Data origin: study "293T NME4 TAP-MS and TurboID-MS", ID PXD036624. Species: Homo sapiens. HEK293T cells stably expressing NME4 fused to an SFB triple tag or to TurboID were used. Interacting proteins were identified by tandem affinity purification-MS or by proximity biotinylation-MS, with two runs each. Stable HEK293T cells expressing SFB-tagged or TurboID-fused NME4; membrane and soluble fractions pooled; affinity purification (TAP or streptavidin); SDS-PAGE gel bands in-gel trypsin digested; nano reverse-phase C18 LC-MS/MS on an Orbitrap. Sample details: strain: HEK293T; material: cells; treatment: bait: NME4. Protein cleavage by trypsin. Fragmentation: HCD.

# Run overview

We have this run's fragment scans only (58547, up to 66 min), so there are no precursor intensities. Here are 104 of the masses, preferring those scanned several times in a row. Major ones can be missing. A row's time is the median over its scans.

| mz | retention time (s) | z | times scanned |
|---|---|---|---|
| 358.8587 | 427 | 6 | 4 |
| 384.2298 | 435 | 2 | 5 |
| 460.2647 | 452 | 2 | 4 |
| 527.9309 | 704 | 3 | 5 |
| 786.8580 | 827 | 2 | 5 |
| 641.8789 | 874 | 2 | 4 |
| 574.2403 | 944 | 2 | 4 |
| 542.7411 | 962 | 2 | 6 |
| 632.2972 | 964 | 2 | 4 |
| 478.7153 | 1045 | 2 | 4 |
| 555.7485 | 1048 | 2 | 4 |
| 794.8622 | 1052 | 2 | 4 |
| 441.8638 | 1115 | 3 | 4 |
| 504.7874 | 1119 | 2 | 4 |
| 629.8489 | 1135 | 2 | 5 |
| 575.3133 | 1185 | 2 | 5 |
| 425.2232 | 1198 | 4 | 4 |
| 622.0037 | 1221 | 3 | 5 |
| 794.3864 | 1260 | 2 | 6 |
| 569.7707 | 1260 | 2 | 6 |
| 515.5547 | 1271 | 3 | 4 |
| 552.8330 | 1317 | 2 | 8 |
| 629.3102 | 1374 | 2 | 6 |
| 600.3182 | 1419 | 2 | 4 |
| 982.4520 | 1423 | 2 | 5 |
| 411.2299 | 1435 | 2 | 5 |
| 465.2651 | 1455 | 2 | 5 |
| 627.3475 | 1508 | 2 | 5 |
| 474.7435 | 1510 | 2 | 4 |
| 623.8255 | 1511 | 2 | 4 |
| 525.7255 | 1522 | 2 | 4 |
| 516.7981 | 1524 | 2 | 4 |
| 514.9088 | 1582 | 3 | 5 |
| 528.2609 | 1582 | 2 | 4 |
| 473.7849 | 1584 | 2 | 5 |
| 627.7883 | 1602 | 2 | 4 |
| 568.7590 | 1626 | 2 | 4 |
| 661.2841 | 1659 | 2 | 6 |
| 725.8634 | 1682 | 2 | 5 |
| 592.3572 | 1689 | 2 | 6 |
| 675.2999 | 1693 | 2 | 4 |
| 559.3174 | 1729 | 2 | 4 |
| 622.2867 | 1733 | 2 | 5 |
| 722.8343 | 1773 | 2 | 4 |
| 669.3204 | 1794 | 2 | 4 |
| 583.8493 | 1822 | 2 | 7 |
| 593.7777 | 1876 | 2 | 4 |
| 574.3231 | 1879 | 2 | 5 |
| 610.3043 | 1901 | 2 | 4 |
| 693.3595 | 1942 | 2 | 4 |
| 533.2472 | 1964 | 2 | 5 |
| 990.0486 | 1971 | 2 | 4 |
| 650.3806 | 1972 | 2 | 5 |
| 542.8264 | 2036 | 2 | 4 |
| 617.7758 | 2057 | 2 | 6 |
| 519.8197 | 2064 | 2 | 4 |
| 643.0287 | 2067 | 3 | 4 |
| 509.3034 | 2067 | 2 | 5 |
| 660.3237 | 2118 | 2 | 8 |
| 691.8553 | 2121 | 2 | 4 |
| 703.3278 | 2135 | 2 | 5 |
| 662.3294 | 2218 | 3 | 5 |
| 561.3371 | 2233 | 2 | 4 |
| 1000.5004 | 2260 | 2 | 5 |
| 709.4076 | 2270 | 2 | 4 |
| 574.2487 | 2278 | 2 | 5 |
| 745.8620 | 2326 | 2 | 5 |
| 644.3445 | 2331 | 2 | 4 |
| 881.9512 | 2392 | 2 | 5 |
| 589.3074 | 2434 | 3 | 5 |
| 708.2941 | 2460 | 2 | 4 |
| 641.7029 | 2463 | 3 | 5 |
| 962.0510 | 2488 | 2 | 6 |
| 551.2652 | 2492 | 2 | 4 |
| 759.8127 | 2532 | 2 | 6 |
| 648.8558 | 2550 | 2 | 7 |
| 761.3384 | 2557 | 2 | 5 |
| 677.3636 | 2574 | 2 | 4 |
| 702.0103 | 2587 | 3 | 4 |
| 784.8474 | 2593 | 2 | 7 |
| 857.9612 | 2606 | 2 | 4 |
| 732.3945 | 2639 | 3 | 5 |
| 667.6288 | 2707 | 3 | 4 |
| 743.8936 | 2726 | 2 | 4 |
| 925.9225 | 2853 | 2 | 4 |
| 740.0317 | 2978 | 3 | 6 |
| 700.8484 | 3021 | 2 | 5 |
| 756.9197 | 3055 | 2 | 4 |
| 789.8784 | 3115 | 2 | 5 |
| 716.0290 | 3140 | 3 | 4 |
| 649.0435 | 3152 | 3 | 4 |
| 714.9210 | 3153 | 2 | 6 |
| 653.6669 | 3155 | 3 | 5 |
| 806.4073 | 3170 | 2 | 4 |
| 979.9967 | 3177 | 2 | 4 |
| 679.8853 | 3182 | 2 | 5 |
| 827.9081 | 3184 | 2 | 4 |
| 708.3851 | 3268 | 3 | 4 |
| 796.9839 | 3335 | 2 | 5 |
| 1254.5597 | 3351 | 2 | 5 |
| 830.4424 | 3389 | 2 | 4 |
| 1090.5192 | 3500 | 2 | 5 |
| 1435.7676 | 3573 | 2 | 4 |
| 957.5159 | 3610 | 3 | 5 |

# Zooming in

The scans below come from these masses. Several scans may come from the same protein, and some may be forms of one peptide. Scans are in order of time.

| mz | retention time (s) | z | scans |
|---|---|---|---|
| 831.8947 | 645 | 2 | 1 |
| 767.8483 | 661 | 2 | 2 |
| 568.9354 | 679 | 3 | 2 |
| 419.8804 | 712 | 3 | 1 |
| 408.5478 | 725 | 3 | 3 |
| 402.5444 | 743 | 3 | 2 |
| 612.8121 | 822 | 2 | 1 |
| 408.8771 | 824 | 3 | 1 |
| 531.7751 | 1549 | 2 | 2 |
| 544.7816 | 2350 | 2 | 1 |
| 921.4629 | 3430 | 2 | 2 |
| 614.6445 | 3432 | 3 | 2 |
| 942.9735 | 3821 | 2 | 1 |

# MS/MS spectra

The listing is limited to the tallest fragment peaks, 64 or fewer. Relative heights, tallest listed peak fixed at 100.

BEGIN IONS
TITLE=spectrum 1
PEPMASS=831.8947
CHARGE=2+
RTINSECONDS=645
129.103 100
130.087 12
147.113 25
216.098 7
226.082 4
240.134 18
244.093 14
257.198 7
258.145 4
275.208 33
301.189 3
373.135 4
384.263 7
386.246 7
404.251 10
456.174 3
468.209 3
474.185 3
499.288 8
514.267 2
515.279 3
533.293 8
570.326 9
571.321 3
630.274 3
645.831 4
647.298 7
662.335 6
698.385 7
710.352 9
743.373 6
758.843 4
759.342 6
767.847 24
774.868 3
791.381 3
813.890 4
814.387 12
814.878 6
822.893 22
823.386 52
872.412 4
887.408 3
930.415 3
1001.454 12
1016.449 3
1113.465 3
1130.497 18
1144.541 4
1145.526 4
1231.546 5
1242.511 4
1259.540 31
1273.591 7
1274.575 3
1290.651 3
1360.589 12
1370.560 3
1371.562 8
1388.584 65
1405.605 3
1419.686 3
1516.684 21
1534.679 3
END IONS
Peptide matches: {"NEETLREEEEEKK": "high, 99%"}
Labelled peaks:
| m/z | ion |
|---|---|
| 129.103 | y(1)-H2O |
| 130.087 | y(1)-NH3 |
| 147.113 | y(1) |
| 216.098 | a(2) |
| 226.082 | b(2)-H2O |
| 240.134 | int. EK-H2O |
| 244.093 | b(2) |
| 257.198 | y(2)-H2O |
| 258.145 | int. EK |
| 275.208 | y(2) |
| 373.135 | b(3) |
| 404.251 | y(3) |
| 456.174 | b(4)-H2O |
| 474.185 | b(4) |
| 515.279 | y(4)-H2O |
| 533.293 | y(4) |
| 630.274 | b(10)++ |
| 645.831 | y(10)++ |
| 662.335 | y(5) |
| 710.352 | y(11)++ |
| 743.373 | b(6) |
| 758.843 | b(12)++ |
| 759.342 | b(12)++ isotope |
| 774.868 | y(12)++ |
| 791.381 | y(6) |
| 822.893 | precursor-H2O++ |
| 823.386 | precursor-NH3++ |
| 872.412 | b(7) |
| 1001.454 | b(8) |
| 1113.465 | b(9)-NH3 |
| 1130.497 | b(9) |
| 1231.546 | a(10) |
| 1242.511 | b(10)-NH3 |
| 1259.540 | b(10) |
| 1290.651 | y(10) |
| 1360.589 | a(11) |
| 1371.562 | b(11)-NH3 |
| 1388.584 | b(11) |
| 1419.686 | y(11) |
| 1516.684 | b(12) |

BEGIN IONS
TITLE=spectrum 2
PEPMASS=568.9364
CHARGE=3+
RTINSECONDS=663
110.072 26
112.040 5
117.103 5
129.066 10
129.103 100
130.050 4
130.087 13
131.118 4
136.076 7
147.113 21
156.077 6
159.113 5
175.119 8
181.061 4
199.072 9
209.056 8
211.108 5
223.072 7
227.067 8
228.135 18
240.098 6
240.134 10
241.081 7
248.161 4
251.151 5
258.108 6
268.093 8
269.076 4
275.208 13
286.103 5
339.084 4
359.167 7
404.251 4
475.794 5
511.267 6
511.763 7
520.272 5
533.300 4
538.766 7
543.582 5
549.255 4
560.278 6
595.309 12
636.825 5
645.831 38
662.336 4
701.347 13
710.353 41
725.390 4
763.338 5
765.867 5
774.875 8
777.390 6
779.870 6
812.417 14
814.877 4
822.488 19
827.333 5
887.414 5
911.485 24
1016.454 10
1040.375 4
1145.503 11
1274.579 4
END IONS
Against scan 1, the neutral mass is about 42.01 Da heavier. Shared peaks include that scan's y(1), y(2), y(3), y(5), y(10)++, y(11)++ and y(12)++. Moved by the same mass: that scan's b(2) to 286.103.
Peptide matches: {"[+42.0106]-NEETLREEEEEKK": "fairly high, 85%", "anything else": "very low, 15%"}
Labelled peaks:
| m/z | ion |
|---|---|
| 129.066 | a(1) |
| 129.103 | y(1)-H2O |
| 130.087 | y(1)-NH3 |
| 147.113 | y(1) |
| 258.108 | a(2) |
| 268.093 | b(2)-H2O |
| 269.076 | b(2)-NH3 |
| 275.208 | y(2) |
| 286.103 | b(2) |
| 404.251 | y(3) |
| 538.766 | y(8)++ |
| 595.309 | y(9)++ |
| 636.825 | y(10)-H2O++ |
| 645.831 | y(10)++ |
| 662.336 | y(5) |
| 701.347 | y(11)-H2O++ |
| 710.353 | y(11)++ |
| 765.867 | y(12)-H2O++ |
| 774.875 | y(12)++ |

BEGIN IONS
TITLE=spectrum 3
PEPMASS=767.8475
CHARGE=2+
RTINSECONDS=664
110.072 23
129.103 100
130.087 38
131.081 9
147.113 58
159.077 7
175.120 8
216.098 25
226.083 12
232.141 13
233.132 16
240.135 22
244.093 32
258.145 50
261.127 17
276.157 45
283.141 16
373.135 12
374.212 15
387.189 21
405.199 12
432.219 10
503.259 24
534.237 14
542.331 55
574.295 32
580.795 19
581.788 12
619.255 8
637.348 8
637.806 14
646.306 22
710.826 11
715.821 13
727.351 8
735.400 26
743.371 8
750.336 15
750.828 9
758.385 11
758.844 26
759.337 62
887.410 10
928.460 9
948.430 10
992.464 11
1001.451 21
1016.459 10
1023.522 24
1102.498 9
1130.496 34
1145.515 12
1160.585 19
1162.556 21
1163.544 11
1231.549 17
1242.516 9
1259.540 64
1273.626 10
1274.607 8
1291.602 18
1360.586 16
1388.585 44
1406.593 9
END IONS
Compared with scan 1, this peptide measures about 128.09 Da lighter. The peaks in common include that scan's b(2), b(3), b(6), b(8), b(9), b(10), b(11) and y(1). Moved by the same mass, divided by the ion's charge: scan 1's y(3) to 276.157 (y(2) here), y(4) to 405.199 (y(3) here), y(5) to 534.237 (y(4) here), y(10) to 1162.556 (y(9) here), y(10)++ to 581.788 (y(9)++ here).
Peptide matches: {"NEETLREEEEEK": "high, 99%"}
Labelled peaks:
| m/z | ion |
|---|---|
| 129.103 | y(1)-H2O |
| 130.087 | y(1)-NH3 |
| 147.113 | y(1) |
| 216.098 | a(2) |
| 226.083 | b(2)-H2O |
| 244.093 | b(2) |
| 258.145 | y(2)-H2O |
| 276.157 | y(2) |
| 373.135 | b(3) |
| 387.189 | y(3)-H2O |
| 405.199 | y(3) |
| 534.237 | y(4) |
| 581.788 | y(9)++ |
| 646.306 | y(10)++ |
| 710.826 | y(11)++ |
| 743.371 | b(6) |
| 758.844 | precursor-H2O++ |
| 759.337 | precursor-NH3++ |
| 948.430 | y(7) |
| 1001.451 | b(8) |
| 1102.498 | a(9) |
| 1130.496 | b(9) |
| 1162.556 | y(9) |
| 1231.549 | a(10) |
| 1242.516 | b(10)-NH3 |
| 1259.540 | b(10) |
| 1291.602 | y(10) |
| 1360.586 | a(11) |
| 1388.585 | b(11) |

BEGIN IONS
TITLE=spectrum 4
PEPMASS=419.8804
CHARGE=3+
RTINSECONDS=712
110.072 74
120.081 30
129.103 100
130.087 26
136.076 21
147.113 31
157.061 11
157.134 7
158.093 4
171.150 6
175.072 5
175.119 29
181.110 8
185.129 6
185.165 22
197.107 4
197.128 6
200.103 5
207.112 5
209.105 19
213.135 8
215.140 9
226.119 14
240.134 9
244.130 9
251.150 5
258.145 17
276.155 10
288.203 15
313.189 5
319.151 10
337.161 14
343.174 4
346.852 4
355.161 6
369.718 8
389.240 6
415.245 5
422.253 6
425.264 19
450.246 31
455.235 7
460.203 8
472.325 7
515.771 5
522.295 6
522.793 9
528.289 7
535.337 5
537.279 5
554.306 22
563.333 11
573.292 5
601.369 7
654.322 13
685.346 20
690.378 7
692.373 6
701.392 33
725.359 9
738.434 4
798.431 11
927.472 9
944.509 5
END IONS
Peptide matches: {"SN[+0.9840]KEIMEHIR": "high, 98%"}
Labelled peaks:
| m/z | ion |
|---|---|
| 110.072 | imm. H |
| 158.093 | y(1)-NH3 |
| 175.072 | a(2) |
| 175.119 | y(1) |
| 213.135 | y(3)++ |
| 288.203 | y(2) |
| 343.174 | y(5)++ |
| 425.264 | y(3) |
| 455.235 | y(7)-H2O++ |
| 460.203 | b(4) |
| 528.289 | y(8)++ |
| 537.279 | y(4)-NH3 |
| 554.306 | y(4) |
| 573.292 | b(5) |
| 685.346 | y(5) |
| 798.431 | y(6) |
| 927.472 | y(7) |

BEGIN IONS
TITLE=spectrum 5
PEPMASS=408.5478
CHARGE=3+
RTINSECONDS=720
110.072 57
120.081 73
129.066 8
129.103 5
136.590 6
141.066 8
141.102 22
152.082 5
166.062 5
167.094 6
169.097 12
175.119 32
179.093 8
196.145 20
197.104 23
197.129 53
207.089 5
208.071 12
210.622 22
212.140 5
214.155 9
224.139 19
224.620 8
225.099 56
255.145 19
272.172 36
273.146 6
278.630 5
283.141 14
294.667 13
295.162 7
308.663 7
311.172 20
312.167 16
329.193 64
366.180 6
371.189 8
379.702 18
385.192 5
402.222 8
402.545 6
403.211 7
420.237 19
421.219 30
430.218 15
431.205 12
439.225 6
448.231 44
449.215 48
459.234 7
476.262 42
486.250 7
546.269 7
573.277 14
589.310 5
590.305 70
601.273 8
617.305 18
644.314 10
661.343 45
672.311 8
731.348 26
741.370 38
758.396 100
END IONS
Peptide matches: {"QLSHPANFGPR": "high, 99%"}
Labelled peaks:
| m/z | ion |
|---|---|
| 110.072 | imm. H |
| 120.081 | imm. F |
| 136.590 | y(2)++ |
| 141.102 | int. PA-CO |
| 169.097 | int. PA |
| 175.119 | y(1) |
| 197.104 | int. SH-CO |
| 207.089 | int. SH-H2O |
| 214.155 | a(2) |
| 224.139 | b(2)-H2O |
| 224.620 | b(4)-H2O++ |
| 225.099 | int. SH |
| 255.145 | y(2)-NH3 |
| 272.172 | y(2) |
| 273.146 | b(5)-H2O++ |
| 283.141 | int. PAN |
| 308.663 | b(6)-H2O++ |
| 311.172 | b(3)-H2O |
| 312.167 | y(3)-NH3 |
| 329.193 | y(3) |
| 366.180 | b(7)-NH3++ |
| 371.189 | y(7)-NH3++ |
| 379.702 | y(7)++ |
| 402.545 | precursor-H2O+++ |
| 449.215 | b(4)-NH3 |
| 459.234 | y(4)-NH3 |
| 476.262 | y(4) |
| 546.269 | b(5)-NH3 |
| 573.277 | y(5)-NH3 |
| 590.305 | y(5) |
| 617.305 | b(6)-NH3 |
| 644.314 | y(6)-NH3 |
| 661.343 | y(6) |
| 731.348 | b(7)-NH3 |
| 741.370 | y(7)-NH3 |
| 758.396 | y(7) |

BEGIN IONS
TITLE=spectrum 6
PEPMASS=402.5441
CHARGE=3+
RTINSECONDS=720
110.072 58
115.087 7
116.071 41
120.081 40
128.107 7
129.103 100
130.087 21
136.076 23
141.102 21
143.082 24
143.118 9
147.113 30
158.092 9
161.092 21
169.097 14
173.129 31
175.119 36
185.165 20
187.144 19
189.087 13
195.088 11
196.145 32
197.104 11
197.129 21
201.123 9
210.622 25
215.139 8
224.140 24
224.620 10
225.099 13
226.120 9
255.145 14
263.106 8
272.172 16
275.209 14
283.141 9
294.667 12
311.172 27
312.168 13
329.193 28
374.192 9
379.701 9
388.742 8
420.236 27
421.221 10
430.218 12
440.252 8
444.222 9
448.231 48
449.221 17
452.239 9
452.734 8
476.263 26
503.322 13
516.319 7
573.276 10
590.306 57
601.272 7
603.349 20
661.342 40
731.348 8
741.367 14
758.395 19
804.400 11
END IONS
Relative to scan 5, the neutral mass is about 18.01 Da lighter. Recurring here: scan 5's y(1), y(2), y(3), y(4), y(5), y(6), y(7) and y(7)++.
Peptide matches: {"QLS[-18.0106]HPANFGPR": "fairly high, 85%", "anything else": "very low, 15%"}
Labelled peaks:
| m/z | ion |
|---|---|
| 110.072 | imm. H |
| 120.081 | imm. F |
| 141.102 | int. PA-CO |
| 158.092 | y(1)-NH3 |
| 169.097 | int. PA |
| 175.119 | y(1) |
| 224.140 | b(2)-H2O |
| 224.620 | b(4)++ |
| 255.145 | y(2)-NH3 |
| 272.172 | y(2) |
| 283.141 | int. PAN |
| 311.172 | b(3) |
| 312.168 | y(3)-NH3 |
| 329.193 | y(3) |
| 379.701 | y(7)++ |
| 420.236 | a(4) |
| 430.218 | b(4)-H2O |
| 448.231 | b(4) |
| 476.263 | y(4) |
| 573.276 | y(5)-NH3 |
| 590.306 | y(5) |
| 661.342 | y(6) |
| 741.367 | y(7)-NH3 |
| 758.395 | y(7) |

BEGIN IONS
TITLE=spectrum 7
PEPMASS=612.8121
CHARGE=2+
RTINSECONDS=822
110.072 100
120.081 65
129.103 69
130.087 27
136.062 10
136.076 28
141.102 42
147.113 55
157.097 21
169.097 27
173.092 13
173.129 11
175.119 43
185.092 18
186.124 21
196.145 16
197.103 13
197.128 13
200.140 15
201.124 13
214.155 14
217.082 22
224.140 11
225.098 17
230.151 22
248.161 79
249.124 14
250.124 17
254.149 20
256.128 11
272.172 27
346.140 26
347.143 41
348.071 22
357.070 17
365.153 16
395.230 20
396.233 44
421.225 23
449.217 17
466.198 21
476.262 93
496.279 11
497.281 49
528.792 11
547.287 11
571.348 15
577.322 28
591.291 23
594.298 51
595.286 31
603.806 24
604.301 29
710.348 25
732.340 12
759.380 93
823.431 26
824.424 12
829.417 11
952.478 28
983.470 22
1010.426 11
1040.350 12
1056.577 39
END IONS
Against scan 5, this peptide measures about 0.99 Da heavier. The peaks in common include scan 5's y(1), y(2) and y(4). Moved by the same mass: scan 5's y(5) to 591.291, y(7) to 759.380.
Peptide matches: {"QLSHPAN[+0.9840]FGPR": "high, 99%"}
Labelled peaks:
| m/z | ion |
|---|---|
| 110.072 | imm. H |
| 120.081 | imm. F |
| 175.119 | y(1) |
| 214.155 | a(2) |
| 224.140 | b(2)-H2O |
| 272.172 | y(2) |
| 449.217 | b(4)-NH3 |
| 476.262 | y(4) |
| 591.291 | y(5) |
| 603.806 | precursor-H2O++ |
| 604.301 | precursor-NH3++ |
| 759.380 | y(7) |
| 983.470 | y(9) |

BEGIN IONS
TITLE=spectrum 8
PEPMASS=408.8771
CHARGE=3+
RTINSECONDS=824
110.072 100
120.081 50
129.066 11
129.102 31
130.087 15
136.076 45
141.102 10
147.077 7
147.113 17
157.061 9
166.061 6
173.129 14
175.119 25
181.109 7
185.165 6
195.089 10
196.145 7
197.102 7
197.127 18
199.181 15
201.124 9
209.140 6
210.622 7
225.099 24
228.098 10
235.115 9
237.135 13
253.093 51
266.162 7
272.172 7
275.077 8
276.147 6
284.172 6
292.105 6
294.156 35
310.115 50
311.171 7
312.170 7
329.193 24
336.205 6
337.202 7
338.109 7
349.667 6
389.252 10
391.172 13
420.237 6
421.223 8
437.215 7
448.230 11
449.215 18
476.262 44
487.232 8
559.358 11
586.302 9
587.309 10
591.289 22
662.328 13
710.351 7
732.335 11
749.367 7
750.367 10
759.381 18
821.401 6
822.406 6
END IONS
The same neutral mass as scan 7, in a different charge state and at about the same time. The peaks in common include scan 7's y(1), y(2), y(4), y(5) and y(7).
Peptide matches: {"QLSHPAN[+0.9840]FGPR": "high, 99%"}
Labelled peaks:
| m/z | ion |
|---|---|
| 110.072 | imm. H |
| 120.081 | imm. F |
| 175.119 | y(1) |
| 272.172 | y(2) |
| 311.171 | b(3)-H2O |
| 312.170 | y(3)-NH3 |
| 329.193 | y(3) |
| 448.230 | b(4)-H2O |
| 449.215 | b(4)-NH3 |
| 476.262 | y(4) |
| 591.289 | y(5) |
| 662.328 | y(6) |
| 732.335 | b(7)-NH3 |
| 759.381 | y(7) |

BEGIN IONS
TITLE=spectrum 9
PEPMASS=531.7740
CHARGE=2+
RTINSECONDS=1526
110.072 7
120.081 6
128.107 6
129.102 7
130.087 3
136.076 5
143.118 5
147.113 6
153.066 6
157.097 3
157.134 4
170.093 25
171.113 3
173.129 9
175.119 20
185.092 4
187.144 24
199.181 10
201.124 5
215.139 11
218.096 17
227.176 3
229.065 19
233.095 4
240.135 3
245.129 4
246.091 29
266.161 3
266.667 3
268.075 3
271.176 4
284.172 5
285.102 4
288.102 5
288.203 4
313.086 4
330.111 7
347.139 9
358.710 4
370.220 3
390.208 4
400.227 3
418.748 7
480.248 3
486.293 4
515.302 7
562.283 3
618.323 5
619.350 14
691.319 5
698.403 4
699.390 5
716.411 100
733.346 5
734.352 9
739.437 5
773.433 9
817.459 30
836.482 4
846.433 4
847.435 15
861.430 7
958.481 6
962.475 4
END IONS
Peptide matches: {"NMTPSPFLR": "high, 99%"}
Labelled peaks:
| m/z | ion |
|---|---|
| 120.081 | imm. F |
| 157.097 | int. PS-CO |
| 175.119 | y(1) |
| 185.092 | int. PS |
| 218.096 | a(2) |
| 229.065 | b(2)-NH3 |
| 233.095 | int. MT |
| 245.129 | int. PF |
| 246.091 | b(2) |
| 266.667 | y(4)++ |
| 271.176 | y(2)-NH3 |
| 288.203 | y(2) |
| 330.111 | b(3)-NH3 |
| 347.139 | b(3) |
| 358.710 | y(6)++ |
| 400.227 | y(7)-H2O++ |
| 515.302 | y(4)-NH3 |
| 698.403 | y(6)-H2O |
| 699.390 | y(6)-NH3 |
| 716.411 | y(6) |
| 817.459 | y(7) |

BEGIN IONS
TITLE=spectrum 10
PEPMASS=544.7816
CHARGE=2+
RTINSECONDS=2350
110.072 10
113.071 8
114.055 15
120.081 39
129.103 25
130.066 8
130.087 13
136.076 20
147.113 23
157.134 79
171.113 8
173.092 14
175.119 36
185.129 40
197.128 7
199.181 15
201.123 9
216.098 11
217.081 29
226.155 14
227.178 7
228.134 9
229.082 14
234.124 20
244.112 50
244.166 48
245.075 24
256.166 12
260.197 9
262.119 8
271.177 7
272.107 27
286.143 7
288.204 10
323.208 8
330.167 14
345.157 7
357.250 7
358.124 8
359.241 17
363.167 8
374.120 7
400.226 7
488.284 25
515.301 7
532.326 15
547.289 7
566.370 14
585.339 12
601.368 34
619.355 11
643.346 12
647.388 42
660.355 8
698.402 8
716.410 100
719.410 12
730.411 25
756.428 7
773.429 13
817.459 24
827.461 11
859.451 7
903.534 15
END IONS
Compared with scan 9, this peptide measures about 26.02 Da heavier. The peaks in common include scan 9's y(1), y(2), y(6) and y(7). Moved by the same mass: scan 9's b(2) to 272.107.
Peptide matches: {"[+26.0157]-NMTPSPFLR": "fairly high, 85%", "anything else": "very low, 15%"}
Labelled peaks:
| m/z | ion |
|---|---|
| 113.071 | a(1) |
| 120.081 | imm. F |
| 175.119 | y(1) |
| 244.112 | a(2) |
| 271.177 | y(2)-NH3 |
| 272.107 | b(2) |
| 288.204 | y(2) |
| 345.157 | a(3) |
| 400.226 | y(7)-H2O++ |
| 515.301 | y(4)-NH3 |
| 532.326 | y(4) |
| 619.355 | y(5) |
| 698.402 | y(6)-H2O |
| 716.410 | y(6) |
| 817.459 | y(7) |

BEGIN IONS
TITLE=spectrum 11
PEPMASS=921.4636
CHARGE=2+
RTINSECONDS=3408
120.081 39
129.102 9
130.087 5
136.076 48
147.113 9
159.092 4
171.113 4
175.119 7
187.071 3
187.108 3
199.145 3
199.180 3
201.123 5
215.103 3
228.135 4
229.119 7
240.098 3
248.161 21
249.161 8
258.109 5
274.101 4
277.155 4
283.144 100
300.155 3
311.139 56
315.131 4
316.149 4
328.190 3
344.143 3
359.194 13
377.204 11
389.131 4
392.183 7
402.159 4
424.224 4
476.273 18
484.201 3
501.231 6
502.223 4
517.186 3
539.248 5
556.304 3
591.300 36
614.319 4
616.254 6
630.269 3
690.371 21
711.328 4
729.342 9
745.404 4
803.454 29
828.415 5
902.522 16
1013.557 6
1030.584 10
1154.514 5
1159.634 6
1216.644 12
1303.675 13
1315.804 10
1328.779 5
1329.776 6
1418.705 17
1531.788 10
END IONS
Peptide matches: {"FYLDSGEQVLVDVETK": "high, 99%"}
Labelled peaks:
| m/z | ion |
|---|---|
| 120.081 | imm. F |
| 129.102 | y(1)-H2O |
| 130.087 | y(1)-NH3 |
| 136.076 | imm. Y |
| 147.113 | y(1) |
| 187.071 | int. GE |
| 187.108 | int. VD-CO |
| 201.123 | int. LD-CO |
| 215.103 | int. VD |
| 228.135 | int. QV |
| 229.119 | int. LD |
| 240.098 | int. EQ-H2O |
| 248.161 | y(2) |
| 249.161 | int. YL-CO |
| 258.109 | int. EQ |
| 274.101 | int. SGE |
| 277.155 | int. YL |
| 283.144 | a(2) |
| 311.139 | b(2) |
| 315.131 | int. GEQ |
| 316.149 | int. LDS |
| 328.190 | int. LVD |
| 344.143 | int. DVE |
| 359.194 | y(3)-H2O |
| 377.204 | y(3) |
| 389.131 | int. DSGE |
| 392.183 | int. YLD |
| 402.159 | int. SGEQ |
| 424.224 | b(3) |
| 476.273 | y(4) |
| 539.248 | b(4) |
| 591.300 | y(5) |
| 690.371 | y(6) |
| 803.454 | y(7) |
| 902.522 | y(8) |
| 1013.557 | y(9)-NH3 |
| 1030.584 | y(9) |
| 1216.644 | y(11) |
| 1303.675 | y(12) |
| 1418.705 | y(13) |
| 1531.788 | y(14) |

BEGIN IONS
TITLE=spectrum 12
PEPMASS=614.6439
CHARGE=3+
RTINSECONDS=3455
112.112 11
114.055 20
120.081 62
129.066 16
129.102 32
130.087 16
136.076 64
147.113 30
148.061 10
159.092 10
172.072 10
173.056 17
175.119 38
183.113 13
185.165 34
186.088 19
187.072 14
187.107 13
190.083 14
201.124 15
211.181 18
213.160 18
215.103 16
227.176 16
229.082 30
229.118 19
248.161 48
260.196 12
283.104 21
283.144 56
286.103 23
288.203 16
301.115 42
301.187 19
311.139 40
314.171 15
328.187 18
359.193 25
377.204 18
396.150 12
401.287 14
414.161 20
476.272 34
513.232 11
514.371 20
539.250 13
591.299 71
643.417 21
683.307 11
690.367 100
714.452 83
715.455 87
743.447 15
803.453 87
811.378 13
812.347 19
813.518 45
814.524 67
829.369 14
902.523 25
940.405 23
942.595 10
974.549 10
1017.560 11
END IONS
The same neutral mass as scan 11, in a different charge state. The peaks in common include scan 11's y(1), y(2), y(3), y(4), y(5), y(6), y(7) and y(8).
Peptide matches: {"FYLDSGEQVLVDVETK": "high, 99%"}
Labelled peaks:
| m/z | ion |
|---|---|
| 120.081 | imm. F |
| 129.102 | y(1)-H2O |
| 130.087 | y(1)-NH3 |
| 136.076 | imm. Y |
| 147.113 | y(1) |
| 185.165 | int. VL-CO |
| 187.072 | int. GE |
| 187.107 | int. VD-CO |
| 201.124 | int. LD-CO |
| 213.160 | int. VL |
| 215.103 | int. VD |
| 229.118 | int. LD |
| 248.161 | y(2) |
| 283.144 | a(2) |
| 311.139 | b(2) |
| 314.171 | int. VDV |
| 328.187 | int. LVD |
| 359.193 | y(3)-H2O |
| 377.204 | y(3) |
| 476.272 | y(4) |
| 539.250 | b(4) |
| 591.299 | y(5) |
| 683.307 | b(6) |
| 690.367 | y(6) |
| 803.453 | y(7) |
| 812.347 | b(7) |
| 902.523 | y(8) |
| 940.405 | b(8) |

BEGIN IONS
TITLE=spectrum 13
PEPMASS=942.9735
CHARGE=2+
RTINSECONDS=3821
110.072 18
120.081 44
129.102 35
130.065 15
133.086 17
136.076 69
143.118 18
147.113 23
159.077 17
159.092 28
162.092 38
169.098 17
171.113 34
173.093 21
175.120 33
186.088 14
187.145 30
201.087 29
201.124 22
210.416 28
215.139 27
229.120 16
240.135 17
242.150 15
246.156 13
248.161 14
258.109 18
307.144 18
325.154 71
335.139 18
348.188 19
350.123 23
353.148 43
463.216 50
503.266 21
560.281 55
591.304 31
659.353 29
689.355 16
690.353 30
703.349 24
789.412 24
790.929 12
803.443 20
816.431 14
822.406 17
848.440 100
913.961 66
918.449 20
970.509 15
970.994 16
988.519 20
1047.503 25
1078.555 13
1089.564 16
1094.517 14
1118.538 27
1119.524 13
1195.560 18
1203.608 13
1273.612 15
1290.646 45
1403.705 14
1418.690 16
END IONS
Peptide matches: {"[+43.0058]-FYLDSGEQVLVDVETK": "very low, 35%", "anything else": "medium, 65%"}
Labelled peaks:
| m/z | ion |
|---|---|
| 120.081 | imm. F |
| 129.102 | y(1)-H2O |
| 136.076 | imm. Y |
| 147.113 | y(1) |
| 248.161 | y(2) |
| 591.304 | y(5) |
| 803.443 | y(7) |
| 1195.560 | b(10) |
| 1418.690 | y(13) |

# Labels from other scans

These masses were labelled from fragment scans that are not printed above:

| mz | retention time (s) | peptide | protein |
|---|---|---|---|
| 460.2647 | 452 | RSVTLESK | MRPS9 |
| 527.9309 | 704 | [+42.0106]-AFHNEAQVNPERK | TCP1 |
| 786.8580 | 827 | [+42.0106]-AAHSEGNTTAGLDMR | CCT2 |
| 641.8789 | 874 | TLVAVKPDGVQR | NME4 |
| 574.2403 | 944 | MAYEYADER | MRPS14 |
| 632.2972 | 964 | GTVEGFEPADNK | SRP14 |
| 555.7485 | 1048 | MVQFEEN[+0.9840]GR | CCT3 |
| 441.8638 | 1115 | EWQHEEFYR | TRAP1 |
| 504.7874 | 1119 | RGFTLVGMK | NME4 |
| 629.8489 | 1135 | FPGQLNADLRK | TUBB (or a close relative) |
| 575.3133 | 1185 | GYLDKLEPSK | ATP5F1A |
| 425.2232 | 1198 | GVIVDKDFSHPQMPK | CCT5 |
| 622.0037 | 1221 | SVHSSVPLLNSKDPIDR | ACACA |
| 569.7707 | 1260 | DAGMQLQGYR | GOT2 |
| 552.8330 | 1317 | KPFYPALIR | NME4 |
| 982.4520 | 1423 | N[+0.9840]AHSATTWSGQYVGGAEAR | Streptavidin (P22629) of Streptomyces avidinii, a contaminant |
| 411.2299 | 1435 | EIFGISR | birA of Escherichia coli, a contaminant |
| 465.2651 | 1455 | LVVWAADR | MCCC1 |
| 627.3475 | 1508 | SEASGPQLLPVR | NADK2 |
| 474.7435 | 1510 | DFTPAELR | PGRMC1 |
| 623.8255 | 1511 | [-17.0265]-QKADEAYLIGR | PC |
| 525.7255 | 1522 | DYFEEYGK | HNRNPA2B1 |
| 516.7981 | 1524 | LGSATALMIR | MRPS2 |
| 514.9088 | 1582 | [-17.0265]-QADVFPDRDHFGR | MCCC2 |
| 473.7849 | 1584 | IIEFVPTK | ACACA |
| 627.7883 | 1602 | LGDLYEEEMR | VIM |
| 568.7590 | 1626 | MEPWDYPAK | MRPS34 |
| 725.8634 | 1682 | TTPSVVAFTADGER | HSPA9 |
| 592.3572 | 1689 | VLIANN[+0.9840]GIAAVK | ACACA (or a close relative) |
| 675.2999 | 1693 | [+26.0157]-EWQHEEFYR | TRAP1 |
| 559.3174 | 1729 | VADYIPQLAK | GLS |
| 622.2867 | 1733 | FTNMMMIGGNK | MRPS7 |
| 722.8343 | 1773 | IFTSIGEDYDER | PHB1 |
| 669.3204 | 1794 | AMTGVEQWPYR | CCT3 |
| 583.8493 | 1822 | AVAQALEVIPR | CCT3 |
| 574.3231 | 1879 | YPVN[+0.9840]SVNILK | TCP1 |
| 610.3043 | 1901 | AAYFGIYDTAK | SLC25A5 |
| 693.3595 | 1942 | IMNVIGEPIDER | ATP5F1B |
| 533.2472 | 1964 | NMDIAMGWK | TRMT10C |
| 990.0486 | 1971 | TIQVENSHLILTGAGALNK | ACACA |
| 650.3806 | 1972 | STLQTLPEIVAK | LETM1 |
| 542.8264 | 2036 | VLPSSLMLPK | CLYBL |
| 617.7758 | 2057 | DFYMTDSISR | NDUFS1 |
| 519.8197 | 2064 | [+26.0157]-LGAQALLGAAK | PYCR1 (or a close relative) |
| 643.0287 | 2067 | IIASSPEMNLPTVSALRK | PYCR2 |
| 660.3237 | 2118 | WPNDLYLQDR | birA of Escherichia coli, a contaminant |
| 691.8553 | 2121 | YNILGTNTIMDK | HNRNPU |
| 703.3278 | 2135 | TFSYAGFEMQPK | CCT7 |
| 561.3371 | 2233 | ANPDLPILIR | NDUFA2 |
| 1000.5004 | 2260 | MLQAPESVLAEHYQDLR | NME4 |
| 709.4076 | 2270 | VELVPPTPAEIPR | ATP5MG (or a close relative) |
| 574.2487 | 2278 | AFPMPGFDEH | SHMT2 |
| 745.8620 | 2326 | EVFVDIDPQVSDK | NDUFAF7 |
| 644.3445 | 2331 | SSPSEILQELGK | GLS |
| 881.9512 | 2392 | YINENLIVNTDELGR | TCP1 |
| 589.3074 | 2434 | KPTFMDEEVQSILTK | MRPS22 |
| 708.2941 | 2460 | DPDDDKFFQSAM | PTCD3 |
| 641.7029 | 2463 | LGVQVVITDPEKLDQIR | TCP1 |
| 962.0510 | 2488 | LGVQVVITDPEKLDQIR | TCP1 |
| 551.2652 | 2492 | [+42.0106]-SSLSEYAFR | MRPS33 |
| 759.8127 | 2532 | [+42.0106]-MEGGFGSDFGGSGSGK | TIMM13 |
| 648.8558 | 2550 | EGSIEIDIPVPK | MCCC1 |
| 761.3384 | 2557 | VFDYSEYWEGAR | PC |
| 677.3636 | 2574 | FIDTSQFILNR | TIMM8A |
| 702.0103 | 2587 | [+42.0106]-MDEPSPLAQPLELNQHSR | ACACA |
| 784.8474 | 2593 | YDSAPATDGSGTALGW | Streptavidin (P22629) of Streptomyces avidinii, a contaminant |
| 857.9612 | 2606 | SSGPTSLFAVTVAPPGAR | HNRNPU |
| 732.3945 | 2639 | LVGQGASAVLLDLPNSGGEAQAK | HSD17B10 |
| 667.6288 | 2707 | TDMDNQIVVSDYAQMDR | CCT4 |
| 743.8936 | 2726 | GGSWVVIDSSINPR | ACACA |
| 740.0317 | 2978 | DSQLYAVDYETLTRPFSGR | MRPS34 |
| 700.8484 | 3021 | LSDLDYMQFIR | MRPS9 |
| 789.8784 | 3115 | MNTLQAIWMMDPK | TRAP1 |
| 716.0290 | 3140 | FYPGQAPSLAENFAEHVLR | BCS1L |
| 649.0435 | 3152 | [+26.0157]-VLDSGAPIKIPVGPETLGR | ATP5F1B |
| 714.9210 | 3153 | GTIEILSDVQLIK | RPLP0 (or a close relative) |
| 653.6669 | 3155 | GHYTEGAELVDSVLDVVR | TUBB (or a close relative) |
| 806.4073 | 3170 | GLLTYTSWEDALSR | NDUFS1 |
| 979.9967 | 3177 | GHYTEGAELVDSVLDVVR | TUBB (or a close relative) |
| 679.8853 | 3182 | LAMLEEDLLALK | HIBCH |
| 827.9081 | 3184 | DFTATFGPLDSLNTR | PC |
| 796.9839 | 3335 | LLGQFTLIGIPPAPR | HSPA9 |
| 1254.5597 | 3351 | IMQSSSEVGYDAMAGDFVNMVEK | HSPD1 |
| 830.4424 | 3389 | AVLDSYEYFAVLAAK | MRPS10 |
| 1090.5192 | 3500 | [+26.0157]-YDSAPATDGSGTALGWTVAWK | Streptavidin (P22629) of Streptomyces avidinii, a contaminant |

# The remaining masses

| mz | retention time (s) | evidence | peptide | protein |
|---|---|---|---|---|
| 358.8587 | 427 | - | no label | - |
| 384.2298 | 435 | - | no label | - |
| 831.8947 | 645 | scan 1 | NEETLREEEEEKK | MRPS25 |
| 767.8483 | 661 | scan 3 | NEETLREEEEEK | MRPS25 |
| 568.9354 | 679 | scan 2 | [+42.0106]-NEETLREEEEEKK | MRPS25 |
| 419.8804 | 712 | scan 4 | SN[+0.9840]KEIMEHIR | MRPS25 |
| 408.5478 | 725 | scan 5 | QLSHPANFGPR | MRPS25 |
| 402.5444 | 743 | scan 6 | QLS[-18.0106]HPANFGPR | MRPS25 |
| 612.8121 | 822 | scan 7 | QLSHPAN[+0.9840]FGPR | MRPS25 |
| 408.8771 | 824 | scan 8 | QLSHPAN[+0.9840]FGPR | MRPS25 |
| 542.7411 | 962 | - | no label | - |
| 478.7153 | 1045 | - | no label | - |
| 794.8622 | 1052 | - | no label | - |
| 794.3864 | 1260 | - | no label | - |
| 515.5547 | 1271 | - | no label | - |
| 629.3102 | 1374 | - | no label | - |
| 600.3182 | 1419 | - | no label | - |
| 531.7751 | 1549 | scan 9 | NMTPSPFLR | MRPS25 |
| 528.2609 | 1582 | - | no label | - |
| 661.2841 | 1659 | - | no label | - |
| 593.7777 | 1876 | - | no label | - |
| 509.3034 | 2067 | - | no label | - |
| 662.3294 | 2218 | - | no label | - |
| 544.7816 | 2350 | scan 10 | [+26.0157]-NMTPSPFLR | MRPS25 |
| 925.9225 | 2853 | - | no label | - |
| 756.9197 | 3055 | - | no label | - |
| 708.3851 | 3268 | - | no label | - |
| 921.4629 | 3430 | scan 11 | FYLDSGEQVLVDVETK | MRPS25 |
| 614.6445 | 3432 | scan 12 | FYLDSGEQVLVDVETK | MRPS25 |
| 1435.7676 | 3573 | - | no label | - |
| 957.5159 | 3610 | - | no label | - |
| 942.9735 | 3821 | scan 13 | [+43.0058]-FYLDSGEQVLVDVETK (only a guess) | MRPS25, if the peptide is right |

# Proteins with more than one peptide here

- Scans 1, 2, 3, 4, 5, 6, 7, 8, 9, 10, 11 and 12: 6 peptides of Small ribosomal subunit protein mS25 (MRPS25, P82663). These scans cover residues 69-103 and 109-132 of its 173 residues. Scan 13 may belong here too.